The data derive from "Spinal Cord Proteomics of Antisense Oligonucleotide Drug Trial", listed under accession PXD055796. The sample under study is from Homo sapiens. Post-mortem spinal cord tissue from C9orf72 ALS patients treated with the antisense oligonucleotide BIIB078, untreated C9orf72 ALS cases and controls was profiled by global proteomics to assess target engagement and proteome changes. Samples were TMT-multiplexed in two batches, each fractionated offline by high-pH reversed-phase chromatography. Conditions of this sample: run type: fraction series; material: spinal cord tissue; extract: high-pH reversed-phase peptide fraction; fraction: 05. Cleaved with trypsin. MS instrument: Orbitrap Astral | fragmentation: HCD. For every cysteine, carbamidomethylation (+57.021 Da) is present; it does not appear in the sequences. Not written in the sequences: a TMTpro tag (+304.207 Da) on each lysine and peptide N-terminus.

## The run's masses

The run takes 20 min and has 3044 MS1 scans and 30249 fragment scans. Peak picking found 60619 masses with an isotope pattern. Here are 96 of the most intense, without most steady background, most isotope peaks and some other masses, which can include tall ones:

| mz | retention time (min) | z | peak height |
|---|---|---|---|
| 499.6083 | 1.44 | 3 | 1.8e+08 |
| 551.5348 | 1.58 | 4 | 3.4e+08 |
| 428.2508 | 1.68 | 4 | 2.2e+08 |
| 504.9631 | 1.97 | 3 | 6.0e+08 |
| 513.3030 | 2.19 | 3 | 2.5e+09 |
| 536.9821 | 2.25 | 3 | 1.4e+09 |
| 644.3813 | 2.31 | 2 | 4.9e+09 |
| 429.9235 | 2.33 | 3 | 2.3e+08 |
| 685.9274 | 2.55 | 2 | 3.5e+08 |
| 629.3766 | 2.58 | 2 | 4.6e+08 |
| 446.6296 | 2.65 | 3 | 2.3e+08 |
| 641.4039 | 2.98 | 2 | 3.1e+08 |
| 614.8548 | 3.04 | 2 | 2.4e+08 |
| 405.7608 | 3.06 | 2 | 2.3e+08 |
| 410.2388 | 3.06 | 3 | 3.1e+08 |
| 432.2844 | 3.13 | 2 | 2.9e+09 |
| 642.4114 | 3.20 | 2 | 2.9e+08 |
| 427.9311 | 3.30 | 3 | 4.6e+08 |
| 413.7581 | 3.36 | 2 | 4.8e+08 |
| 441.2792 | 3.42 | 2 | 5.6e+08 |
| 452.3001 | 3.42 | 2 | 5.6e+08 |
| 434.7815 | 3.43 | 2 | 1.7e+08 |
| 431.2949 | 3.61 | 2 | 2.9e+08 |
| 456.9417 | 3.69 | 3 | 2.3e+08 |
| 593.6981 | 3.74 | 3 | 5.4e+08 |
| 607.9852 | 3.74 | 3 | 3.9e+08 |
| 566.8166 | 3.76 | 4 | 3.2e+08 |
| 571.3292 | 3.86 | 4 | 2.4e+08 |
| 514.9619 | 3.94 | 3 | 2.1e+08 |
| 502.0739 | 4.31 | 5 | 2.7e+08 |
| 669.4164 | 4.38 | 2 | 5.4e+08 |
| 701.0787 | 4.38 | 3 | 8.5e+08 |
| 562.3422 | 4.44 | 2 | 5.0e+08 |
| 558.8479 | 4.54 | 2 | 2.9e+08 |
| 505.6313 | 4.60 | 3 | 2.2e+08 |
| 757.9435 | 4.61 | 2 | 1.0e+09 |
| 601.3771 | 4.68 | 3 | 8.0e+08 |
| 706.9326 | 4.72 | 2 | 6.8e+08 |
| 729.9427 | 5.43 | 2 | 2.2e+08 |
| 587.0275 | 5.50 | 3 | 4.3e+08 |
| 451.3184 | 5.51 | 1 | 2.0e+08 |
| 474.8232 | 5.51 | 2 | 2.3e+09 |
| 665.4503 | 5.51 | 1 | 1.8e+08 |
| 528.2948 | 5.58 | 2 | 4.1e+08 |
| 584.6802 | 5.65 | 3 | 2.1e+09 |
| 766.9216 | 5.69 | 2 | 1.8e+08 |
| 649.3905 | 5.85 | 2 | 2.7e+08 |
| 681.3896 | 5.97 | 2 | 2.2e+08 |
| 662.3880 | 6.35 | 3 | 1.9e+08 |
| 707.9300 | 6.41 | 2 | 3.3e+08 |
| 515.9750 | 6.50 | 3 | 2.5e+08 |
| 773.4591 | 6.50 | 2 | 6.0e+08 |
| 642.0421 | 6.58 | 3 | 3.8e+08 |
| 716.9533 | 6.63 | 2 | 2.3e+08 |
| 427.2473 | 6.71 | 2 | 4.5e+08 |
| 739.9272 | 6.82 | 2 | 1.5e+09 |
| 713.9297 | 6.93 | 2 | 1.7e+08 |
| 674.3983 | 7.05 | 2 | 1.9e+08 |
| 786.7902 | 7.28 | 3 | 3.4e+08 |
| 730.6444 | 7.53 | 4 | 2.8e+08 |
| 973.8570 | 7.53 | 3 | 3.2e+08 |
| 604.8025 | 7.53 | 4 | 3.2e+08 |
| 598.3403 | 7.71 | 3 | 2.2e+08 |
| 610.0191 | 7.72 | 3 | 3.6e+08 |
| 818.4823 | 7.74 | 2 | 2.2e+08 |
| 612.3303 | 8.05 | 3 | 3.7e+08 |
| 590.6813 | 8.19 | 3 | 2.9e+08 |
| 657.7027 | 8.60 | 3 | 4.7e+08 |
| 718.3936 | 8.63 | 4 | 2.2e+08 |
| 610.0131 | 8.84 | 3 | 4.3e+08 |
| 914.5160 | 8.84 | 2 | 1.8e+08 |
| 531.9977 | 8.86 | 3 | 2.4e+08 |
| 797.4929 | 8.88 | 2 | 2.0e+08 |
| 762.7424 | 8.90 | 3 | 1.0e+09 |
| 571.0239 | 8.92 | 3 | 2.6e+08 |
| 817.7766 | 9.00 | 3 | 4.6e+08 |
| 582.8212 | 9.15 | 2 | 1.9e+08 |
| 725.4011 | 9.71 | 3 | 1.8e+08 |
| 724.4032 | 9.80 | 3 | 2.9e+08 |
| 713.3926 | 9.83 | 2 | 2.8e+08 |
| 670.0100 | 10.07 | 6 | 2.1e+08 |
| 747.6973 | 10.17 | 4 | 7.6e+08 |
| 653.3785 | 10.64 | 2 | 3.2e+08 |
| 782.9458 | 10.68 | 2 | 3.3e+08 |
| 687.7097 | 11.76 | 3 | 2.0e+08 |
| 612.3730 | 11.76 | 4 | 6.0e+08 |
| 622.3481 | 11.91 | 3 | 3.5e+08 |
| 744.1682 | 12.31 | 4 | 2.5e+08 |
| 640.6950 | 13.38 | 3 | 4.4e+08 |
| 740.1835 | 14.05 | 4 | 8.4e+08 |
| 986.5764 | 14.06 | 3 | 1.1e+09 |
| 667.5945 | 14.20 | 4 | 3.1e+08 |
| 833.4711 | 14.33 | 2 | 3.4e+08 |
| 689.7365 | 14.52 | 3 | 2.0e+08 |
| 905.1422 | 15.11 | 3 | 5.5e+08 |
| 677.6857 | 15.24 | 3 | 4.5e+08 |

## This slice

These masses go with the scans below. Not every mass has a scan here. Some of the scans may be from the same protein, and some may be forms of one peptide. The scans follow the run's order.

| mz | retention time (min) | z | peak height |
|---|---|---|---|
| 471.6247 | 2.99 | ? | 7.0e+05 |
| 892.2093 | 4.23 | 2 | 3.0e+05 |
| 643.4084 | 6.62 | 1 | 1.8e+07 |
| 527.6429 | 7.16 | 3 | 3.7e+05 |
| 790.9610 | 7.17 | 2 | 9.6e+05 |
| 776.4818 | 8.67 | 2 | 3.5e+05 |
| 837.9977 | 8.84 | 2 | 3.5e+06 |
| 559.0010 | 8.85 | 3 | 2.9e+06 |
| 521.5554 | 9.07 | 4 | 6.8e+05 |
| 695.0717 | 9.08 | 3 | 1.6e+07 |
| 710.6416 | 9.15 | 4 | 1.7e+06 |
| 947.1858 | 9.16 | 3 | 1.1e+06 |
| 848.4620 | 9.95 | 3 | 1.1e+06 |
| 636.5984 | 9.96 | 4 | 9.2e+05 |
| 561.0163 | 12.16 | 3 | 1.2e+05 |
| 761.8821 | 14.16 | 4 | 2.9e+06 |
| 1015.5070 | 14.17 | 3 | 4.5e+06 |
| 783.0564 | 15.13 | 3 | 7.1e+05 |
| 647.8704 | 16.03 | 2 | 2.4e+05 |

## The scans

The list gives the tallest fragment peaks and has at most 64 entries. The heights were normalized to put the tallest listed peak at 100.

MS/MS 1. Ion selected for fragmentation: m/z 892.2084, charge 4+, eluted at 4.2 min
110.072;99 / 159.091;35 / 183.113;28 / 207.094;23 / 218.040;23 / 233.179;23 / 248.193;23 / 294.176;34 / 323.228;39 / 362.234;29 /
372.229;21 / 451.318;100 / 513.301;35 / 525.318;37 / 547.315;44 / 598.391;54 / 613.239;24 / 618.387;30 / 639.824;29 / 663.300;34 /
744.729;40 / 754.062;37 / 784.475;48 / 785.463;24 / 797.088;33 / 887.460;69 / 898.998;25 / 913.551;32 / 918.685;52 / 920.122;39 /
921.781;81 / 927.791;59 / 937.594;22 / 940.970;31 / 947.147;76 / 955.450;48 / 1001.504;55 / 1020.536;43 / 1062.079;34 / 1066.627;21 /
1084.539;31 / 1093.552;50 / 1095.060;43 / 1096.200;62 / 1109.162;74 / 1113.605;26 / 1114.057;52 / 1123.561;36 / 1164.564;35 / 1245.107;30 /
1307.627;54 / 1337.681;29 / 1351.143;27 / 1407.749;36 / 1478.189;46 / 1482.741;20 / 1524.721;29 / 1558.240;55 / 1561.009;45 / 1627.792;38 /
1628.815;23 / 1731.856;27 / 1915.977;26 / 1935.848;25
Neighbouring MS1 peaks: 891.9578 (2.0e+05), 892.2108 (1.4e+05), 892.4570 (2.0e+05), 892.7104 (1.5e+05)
Interpretation: unassigned

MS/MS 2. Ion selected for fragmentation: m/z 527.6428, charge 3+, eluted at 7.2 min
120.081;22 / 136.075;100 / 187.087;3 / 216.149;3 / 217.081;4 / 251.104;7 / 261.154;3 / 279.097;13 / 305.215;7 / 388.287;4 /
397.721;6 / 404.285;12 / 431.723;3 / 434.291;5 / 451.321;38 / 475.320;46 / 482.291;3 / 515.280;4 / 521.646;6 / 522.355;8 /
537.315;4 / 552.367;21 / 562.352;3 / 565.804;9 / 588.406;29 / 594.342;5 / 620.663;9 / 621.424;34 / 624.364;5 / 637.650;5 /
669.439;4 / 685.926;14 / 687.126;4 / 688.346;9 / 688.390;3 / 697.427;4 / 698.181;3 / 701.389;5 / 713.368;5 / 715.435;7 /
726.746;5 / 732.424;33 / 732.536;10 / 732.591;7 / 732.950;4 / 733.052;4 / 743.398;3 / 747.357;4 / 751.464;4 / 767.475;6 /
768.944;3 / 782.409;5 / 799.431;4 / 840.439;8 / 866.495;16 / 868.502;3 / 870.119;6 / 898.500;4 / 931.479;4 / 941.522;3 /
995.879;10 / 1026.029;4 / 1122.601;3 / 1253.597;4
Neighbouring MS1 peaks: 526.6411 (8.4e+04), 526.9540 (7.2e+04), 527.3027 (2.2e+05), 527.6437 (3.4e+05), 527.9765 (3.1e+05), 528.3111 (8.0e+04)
Interpretation: VAIYDYTK
Probability correct: 99%
Other candidates: none close
Protein: Abl interactor 1 (ABI1, Q8IZP0) (or a close relative)
Identified fragments: 136.075 (Y immonium) | 251.104 (int(YD-CO)) | 279.097 (int(YD)) | 305.215 (tag ion) | 404.285 (b_1) | 434.291 (y_1-NH3) | 451.321 (y_1) | 475.320 (b_2) | 521.646 (precursor-H2O 3+) | 552.367 (y_2) | 588.406 (b_3) | 697.427 (y_3-H2O) | 715.435 (y_3) | 751.464 (b_4) | 866.495 (b_5)

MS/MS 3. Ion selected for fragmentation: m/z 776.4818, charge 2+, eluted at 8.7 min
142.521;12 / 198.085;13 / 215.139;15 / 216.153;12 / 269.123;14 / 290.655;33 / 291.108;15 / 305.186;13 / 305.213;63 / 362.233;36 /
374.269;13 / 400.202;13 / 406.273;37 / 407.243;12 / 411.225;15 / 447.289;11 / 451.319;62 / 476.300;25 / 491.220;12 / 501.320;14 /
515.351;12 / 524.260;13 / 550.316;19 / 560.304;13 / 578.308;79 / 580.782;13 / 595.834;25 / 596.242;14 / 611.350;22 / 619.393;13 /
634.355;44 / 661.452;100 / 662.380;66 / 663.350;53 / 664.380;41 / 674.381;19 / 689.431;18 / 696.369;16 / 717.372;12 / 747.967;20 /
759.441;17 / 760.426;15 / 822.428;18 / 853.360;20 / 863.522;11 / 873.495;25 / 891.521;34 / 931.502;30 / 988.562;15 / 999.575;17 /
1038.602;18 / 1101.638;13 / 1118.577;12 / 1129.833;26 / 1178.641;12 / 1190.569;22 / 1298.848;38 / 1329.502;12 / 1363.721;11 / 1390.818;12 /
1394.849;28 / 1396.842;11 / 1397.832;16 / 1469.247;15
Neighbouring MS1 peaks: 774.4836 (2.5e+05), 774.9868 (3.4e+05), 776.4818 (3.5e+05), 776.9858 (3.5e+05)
Interpretation: SGEISLPIK
Probability correct: 90%
Other candidates: none close
Protein: Myocardin-related transcription factor B (MRTFB, Q9ULH7)
Identified fragments: 305.213 (tag ion) | 451.319 (y_1) | 550.316 (a_3) | 560.304 (b_3-H2O) | 578.308 (b_3) | 661.452 (y_3) | 760.426 (b_5-H2O) | 873.495 (b_6-H2O) | 891.521 (b_6) | 988.562 (b_7) | 1101.638 (b_8)

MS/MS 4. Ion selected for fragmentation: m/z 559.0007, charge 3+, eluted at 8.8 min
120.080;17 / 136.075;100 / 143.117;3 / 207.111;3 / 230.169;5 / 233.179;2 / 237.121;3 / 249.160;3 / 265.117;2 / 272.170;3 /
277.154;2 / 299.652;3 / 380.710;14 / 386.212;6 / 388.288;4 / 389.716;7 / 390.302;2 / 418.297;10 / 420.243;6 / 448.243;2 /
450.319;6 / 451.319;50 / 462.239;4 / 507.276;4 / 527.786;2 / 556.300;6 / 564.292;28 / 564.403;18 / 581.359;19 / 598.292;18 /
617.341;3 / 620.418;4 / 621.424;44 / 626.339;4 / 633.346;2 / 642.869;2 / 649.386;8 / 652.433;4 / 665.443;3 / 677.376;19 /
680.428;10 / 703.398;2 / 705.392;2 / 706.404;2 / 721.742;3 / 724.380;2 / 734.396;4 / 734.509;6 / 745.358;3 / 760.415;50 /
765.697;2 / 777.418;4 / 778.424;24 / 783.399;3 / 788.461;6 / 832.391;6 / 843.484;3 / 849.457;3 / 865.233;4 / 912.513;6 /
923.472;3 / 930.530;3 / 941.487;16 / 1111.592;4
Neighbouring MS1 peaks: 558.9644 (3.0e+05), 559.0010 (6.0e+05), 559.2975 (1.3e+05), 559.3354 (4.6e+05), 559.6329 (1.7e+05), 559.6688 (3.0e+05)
Interpretation: DSGITYLGIK
Probability correct: 99%
Other candidates: none close
Protein: Dual specificity protein phosphatase 3 (DUSP3, P51452)
Identified fragments: 136.075 (Y immonium) | 237.121 (int(TY-CO)) | 249.160 (int(YL-CO)) | 265.117 (int(TY)) | 277.154 (int(YL)) | 420.243 (b_1) | 451.319 (y_1) | 507.276 (b_2) | 564.292 (b_3) | 564.403 (y_2) | 621.424 (y_3) | 649.386 (a_4) | 677.376 (b_4) | 734.509 (y_4) | 760.415 (b_5-H2O) | 778.424 (b_5) | 923.472 (b_6-H2O) | 941.487 (b_6) | 1111.592 (b_8)

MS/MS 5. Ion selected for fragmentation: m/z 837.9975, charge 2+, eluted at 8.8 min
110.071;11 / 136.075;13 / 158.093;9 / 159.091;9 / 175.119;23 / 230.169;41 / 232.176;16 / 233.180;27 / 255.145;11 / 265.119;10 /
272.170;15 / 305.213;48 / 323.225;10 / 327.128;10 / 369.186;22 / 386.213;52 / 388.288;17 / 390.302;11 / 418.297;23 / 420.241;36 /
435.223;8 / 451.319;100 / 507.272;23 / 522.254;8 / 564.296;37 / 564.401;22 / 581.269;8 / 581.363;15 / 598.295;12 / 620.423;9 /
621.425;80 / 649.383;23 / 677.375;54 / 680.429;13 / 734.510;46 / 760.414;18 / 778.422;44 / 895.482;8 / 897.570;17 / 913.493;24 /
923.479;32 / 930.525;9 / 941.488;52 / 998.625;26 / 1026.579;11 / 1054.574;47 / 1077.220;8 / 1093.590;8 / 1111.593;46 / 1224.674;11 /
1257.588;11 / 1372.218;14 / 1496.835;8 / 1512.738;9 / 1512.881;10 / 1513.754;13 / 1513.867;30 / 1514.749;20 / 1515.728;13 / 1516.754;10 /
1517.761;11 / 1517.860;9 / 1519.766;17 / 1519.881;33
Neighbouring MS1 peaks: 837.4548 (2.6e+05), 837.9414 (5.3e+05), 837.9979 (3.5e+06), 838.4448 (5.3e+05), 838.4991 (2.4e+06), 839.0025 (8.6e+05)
The same neutral mass as scan 4, in a different charge state and at about the same time. Recurring here: that scan's b_4, b_5, b_6, b_8, y_1, y_2, y_3 and y_4.
Interpretation: DSGITYLGIK
Probability correct: 99%
Other candidates: none close
Protein: Dual specificity protein phosphatase 3 (DUSP3, P51452)
Identified fragments: 136.075 (Y immonium) | 265.119 (int(TY)) | 305.213 (tag ion) | 420.241 (b_1) | 435.223 (int(GITY)) | 451.319 (y_1) | 507.272 (b_2) | 564.296 (b_3) | 564.401 (y_2) | 621.425 (y_3) | 649.383 (a_4) | 677.375 (b_4) | 734.510 (y_4) | 760.414 (b_5-H2O) | 778.422 (b_5) | 897.570 (y_5) | 913.493 (a_6) | 923.479 (b_6-H2O) | 941.488 (b_6) | 998.625 (y_6) | 1026.579 (a_7) | 1054.574 (b_7) | 1093.590 (b_8-H2O) | 1111.593 (b_8) | 1224.674 (b_9)

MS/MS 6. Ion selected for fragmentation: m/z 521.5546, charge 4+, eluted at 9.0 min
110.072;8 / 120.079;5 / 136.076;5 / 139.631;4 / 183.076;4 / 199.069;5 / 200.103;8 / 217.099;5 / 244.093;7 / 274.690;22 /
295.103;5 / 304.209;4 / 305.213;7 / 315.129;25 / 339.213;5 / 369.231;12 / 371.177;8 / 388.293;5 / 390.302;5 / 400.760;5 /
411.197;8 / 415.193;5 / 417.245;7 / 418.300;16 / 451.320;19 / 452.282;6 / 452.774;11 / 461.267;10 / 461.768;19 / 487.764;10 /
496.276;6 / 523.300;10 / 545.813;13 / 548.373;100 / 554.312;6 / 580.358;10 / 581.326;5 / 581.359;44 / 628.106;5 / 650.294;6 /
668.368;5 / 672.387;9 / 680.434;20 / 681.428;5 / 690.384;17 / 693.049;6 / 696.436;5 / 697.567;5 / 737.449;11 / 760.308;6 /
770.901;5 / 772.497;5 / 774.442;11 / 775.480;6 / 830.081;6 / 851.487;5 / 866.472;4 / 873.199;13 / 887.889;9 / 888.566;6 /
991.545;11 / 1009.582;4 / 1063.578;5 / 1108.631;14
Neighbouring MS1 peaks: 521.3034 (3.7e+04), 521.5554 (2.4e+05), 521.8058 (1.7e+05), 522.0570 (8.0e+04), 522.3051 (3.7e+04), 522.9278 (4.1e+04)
Interpretation: IYVGNASVAQDIPK
Probability correct: 99%
Other candidates: none close
Protein: Dual specificity protein phosphatase 3 (DUSP3, P51452)
Identified fragments: 136.076 (Y immonium) | 200.103 (int(AQ)) | 244.093 (int(QD)) | 274.690 (y_2 2+) | 305.213 (tag ion) | 315.129 (int(AQD)) | 390.302 (a_1) | 418.300 (b_1) | 451.320 (y_1) | 452.774 (y_5 2+) | 548.373 (y_2) | 581.359 (b_2) | 680.434 (b_3) | 737.449 (b_4) | 851.487 (b_5) | 991.545 (b_7-H2O) | 1108.631 (b_8)

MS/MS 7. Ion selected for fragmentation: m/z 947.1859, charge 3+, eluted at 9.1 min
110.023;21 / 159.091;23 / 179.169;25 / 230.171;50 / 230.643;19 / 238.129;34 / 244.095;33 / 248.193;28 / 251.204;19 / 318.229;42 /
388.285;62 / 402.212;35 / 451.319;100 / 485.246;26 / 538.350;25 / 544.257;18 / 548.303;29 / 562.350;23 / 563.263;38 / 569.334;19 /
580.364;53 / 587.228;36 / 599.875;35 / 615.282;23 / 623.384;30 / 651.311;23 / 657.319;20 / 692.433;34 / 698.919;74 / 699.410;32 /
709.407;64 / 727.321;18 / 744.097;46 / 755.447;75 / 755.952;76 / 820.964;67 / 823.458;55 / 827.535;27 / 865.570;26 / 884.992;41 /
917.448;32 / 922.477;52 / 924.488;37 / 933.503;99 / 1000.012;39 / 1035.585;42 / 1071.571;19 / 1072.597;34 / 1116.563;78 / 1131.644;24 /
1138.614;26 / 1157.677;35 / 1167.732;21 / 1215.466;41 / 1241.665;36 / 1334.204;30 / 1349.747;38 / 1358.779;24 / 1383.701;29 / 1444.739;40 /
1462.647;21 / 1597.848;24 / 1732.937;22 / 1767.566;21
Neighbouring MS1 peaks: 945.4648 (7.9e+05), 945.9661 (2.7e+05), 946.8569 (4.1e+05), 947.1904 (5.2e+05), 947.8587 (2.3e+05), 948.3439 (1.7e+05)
Interpretation: QKFETPGIMQFTNEEK
Probability correct: 99%
Other candidates: none close
Protein: 2-oxoglutarate dehydrogenase complex component E1 (OGDH, Q02218)
Identified fragments: 451.319 (y_1) | 562.350 (y_2-H2O) | 580.364 (y_2) | 657.319 (y_8-NH3 2+) | 698.919 (b_7 2+) | 709.407 (y_3) | 755.447 (b_8 2+) | 755.952 (b_8 2+ isotope) | 820.964 (b_9 2+) | 823.458 (y_4) | 865.570 (b_2) | 884.992 (b_10 2+) | 924.488 (y_5) | 1071.571 (y_6) | 1597.848 (y_11)

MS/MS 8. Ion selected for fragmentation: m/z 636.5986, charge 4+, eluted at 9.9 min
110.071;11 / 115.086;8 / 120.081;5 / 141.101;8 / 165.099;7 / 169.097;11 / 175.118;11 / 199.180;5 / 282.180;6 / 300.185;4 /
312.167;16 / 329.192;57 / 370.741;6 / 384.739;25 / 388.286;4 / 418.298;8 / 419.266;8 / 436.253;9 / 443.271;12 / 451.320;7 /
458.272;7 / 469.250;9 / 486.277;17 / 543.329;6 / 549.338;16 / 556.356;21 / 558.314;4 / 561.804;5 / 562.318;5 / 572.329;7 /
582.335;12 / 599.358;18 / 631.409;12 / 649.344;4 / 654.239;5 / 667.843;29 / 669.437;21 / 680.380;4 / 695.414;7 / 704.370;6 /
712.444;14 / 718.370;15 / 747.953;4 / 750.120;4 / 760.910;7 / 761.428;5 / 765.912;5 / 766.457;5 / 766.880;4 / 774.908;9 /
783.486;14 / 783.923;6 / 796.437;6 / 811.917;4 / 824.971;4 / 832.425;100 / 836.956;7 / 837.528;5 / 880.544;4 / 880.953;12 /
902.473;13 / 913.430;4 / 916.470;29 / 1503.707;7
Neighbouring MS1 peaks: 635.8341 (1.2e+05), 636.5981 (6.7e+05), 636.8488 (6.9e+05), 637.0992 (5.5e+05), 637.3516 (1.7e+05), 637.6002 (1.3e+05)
Interpretation: MIMATNRPDTLDPALLR[Deamidated]PGR
Probability correct: 90%
Other candidates: none close
Protein: 26S proteasome regulatory subunit 10B (PSMC6, P62333)
Identified fragments: 141.101 (int(PA-CO)) | 165.099 (y_3 2+) | 169.097 (int(PA)) | 175.118 (y_1) | 282.180 (int(PAL)) | 300.185 (y_5 2+) | 312.167 (y_3-NH3) | 329.192 (y_3) | 436.253 (b_1) | 469.250 (y_4-NH3) | 486.277 (y_4) | 549.338 (b_2) | 561.804 (b_7 2+) | 582.335 (y_5-NH3) | 599.358 (y_5) | 667.843 (b_9 2+) | 680.380 (b_3) | 695.414 (y_6-NH3) | 712.444 (y_6) | 718.370 (b_10 2+) | 765.912 (b_11-H2O 2+) | 766.457 (y_7-NH3) | 774.908 (b_11 2+) | 783.486 (y_7) | 832.425 (b_12 2+) | 880.544 (y_8) | 880.953 (b_13 2+) | 916.470 (b_14 2+)

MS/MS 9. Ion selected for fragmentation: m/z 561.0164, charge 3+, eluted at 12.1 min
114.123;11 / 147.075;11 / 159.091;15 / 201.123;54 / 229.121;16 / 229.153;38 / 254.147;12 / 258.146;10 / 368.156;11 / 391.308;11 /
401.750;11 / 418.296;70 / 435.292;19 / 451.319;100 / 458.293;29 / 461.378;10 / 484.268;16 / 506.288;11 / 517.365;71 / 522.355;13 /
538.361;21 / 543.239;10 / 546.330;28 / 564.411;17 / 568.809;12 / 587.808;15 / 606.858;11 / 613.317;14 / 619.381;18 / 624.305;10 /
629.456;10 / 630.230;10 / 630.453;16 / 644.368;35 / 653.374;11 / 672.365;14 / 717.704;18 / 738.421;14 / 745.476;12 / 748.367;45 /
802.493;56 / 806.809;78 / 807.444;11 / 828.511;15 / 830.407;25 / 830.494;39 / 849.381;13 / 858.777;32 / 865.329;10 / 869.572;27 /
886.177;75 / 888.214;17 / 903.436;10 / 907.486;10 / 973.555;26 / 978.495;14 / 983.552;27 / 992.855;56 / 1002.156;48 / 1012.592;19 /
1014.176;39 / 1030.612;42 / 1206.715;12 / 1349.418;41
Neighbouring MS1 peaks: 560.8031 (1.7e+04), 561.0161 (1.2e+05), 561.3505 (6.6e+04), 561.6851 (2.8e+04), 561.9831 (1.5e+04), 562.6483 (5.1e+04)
Interpretation: IVIDGIDISK
Probability correct: 99%
Other candidates: none close
Protein: ATP-binding cassette sub-family C member 9 (ABCC9, O60706)
Identified fragments: 418.296 (b_1) | 451.319 (y_1) | 517.365 (b_2) | 538.361 (y_2) | 630.453 (b_3) | 745.476 (b_4) | 802.493 (b_5) | 1012.592 (b_7-H2O) | 1030.612 (b_7)

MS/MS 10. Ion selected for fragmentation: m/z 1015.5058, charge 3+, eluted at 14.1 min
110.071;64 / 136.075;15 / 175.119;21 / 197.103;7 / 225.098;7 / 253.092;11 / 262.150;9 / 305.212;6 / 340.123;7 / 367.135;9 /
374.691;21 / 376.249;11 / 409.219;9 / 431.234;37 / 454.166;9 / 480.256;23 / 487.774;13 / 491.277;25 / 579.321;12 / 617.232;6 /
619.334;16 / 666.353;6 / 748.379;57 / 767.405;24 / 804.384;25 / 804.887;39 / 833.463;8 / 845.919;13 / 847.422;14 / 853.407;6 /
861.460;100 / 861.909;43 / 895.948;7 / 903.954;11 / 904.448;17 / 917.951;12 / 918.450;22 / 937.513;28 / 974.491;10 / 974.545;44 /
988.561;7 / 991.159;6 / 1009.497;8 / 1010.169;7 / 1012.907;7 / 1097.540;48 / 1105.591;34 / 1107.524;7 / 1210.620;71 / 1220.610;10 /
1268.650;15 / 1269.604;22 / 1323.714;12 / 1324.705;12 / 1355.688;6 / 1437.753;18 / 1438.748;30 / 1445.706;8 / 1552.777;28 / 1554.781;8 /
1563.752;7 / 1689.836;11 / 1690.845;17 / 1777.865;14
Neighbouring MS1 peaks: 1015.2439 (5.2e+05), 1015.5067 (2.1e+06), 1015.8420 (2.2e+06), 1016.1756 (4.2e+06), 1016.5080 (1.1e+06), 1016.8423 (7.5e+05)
Interpretation: ADQELLMYSHDNIICGITSVAFSR
Probability correct: 99%
Other candidates: none close
Protein: Guanine nucleotide-binding protein G(I)/G(S)/G(T) subunit beta-2 (GNB2, P62879)
Identified fragments: 110.071 (H immonium) | 136.075 (Y immonium) | 175.119 (y_1) | 197.103 (int(SH-CO)) | 225.098 (int(SH)) | 253.092 (int(HD)) | 262.150 (y_2) | 305.212 (tag ion) | 340.123 (int(SHD)) | 367.135 (int(HDN)) | 376.249 (b_1) | 409.219 (y_3) | 454.166 (int(SHDN)) | 480.256 (y_4) | 491.277 (b_2) | 579.321 (y_5) | 619.334 (b_3) | 666.353 (y_6) | 748.379 (b_4) | 767.405 (y_7) | 804.384 (b_11 2+) | 804.887 (b_11 2+ isotope) | 833.463 (a_5) | 861.460 (b_5) | 917.951 (b_13 2+) | 918.450 (b_13 2+ isotope) | 937.513 (y_9) | 974.491 (b_14 2+) | 974.545 (b_6) | 1009.497 (precursor-H2O 3+) | 1097.540 (y_10) | 1105.591 (b_7) | 1210.620 (y_11) | 1268.650 (b_8) | 1323.714 (y_12) | 1355.688 (b_9) | 1437.753 (y_13) | 1438.748 (y_13 isotope) | 1552.777 (y_14) | 1689.836 (y_15) | 1690.845 (y_15 isotope)

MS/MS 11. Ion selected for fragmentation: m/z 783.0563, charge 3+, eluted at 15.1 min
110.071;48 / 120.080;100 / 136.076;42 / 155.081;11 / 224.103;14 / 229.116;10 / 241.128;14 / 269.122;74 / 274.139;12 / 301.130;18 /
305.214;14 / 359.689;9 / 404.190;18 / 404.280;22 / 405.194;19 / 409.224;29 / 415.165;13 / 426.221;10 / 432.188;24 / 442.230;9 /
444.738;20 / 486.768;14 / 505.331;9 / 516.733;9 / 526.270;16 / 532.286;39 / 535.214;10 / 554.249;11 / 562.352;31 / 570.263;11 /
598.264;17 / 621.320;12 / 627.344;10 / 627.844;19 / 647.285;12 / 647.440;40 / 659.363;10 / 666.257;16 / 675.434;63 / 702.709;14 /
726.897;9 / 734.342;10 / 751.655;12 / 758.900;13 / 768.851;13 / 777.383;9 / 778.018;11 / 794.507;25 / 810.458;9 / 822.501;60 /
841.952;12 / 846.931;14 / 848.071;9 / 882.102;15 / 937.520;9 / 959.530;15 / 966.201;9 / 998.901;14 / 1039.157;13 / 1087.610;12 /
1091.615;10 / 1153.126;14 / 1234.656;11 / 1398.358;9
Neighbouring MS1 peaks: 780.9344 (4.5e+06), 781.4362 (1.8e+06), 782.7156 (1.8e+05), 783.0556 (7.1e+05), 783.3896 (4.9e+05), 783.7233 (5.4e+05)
Interpretation: VTGLFPGNYVESIMHYTD
Probability correct: 90%
Other candidates: none close
Protein: Abl interactor 1 (ABI1, Q8IZP0)
Identified fragments: 110.071 (H immonium) | 120.080 (F immonium) | 136.076 (Y immonium) | 305.214 (tag ion) | 404.280 (b_1) | 432.188 (int(PGNY)) | 505.331 (b_2) | 535.214 (y_4) | 562.352 (b_3) | 647.440 (a_4) | 666.257 (y_5) | 675.434 (b_4) | 777.383 (precursor-NH3 3+) | 794.507 (a_5) | 822.501 (b_5)

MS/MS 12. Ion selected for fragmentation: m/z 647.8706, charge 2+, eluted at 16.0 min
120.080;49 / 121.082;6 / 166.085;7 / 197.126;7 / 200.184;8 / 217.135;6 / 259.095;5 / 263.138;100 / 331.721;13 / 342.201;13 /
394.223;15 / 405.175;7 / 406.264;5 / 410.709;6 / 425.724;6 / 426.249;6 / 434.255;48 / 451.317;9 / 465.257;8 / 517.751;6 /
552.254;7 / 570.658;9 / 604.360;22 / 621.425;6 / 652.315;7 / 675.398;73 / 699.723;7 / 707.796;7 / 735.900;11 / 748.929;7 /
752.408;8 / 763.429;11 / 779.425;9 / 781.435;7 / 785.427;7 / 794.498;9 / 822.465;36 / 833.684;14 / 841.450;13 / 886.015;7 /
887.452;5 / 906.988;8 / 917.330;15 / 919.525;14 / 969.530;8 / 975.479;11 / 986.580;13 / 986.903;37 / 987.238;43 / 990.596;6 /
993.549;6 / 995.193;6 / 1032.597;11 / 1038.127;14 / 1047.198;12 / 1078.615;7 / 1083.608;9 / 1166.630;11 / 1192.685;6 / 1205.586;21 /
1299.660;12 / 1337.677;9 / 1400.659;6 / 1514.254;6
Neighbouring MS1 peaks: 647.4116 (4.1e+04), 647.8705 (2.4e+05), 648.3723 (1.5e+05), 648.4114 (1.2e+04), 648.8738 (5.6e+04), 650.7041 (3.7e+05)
Interpretation: EVAAFPLPF
Probability correct: 99%
Other candidates: none close
Protein: Glycine dehydrogenase (decarboxylating), mitochondrial (GLDC, P23378)
Identified fragments: 120.080 (F immonium) | 121.082 (F immonium isotope) | 166.085 (y_1) | 263.138 (y_2) | 406.264 (a_1) | 434.255 (b_1) | 604.360 (b_3) | 675.398 (b_4) | 822.465 (b_5) | 919.525 (b_6) | 1032.597 (b_7)

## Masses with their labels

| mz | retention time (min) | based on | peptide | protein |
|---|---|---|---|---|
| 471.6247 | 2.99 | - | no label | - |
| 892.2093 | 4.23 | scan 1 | no label | - |
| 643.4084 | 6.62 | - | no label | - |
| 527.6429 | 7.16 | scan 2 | VAIYDYTK | ABI1 (or a close relative) |
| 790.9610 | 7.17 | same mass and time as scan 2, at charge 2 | VAIYDYTK | ABI1 (or a close relative) |
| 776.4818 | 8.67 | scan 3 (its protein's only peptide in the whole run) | SGEISLPIK | MRTFB (rests on one peptide) |
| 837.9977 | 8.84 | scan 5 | DSGITYLGIK | DUSP3 |
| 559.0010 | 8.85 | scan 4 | DSGITYLGIK | DUSP3 |
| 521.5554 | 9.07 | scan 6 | IYVGNASVAQDIPK | DUSP3 |
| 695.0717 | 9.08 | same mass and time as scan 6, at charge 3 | IYVGNASVAQDIPK | DUSP3 |
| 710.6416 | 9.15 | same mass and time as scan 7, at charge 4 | QKFETPGIMQFTNEEK | OGDH |
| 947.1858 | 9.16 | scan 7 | QKFETPGIMQFTNEEK | OGDH |
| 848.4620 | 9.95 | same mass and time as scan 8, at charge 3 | MIMATNRPDTLDPALLR[Deamidated]PGR | PSMC6 |
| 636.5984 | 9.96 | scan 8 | MIMATNRPDTLDPALLR[Deamidated]PGR | PSMC6 |
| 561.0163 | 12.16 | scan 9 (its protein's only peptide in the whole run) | IVIDGIDISK | ABCC9 (rests on one peptide) |
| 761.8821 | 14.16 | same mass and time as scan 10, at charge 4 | ADQELLMYSHDNIICGITSVAFSR | GNB2 |
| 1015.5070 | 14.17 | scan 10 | ADQELLMYSHDNIICGITSVAFSR | GNB2 |
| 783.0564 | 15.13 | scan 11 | VTGLFPGNYVESIMHYTD | ABI1 |
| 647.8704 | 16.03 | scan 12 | EVAAFPLPF | GLDC |

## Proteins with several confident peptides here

- Scans 2 and 11: 2 peptides of Abl interactor 1 (ABI1, Q8IZP0). These scans cover residues 452-459 and 491-508 of its 508 residues. 1 of the peptides could also come from a close relative.
- Scans 4, 5 and 6: 2 peptides of Dual specificity protein phosphatase 3 (DUSP3, P51452). These scans cover residues 37-50 and 80-89 of its 185 residues.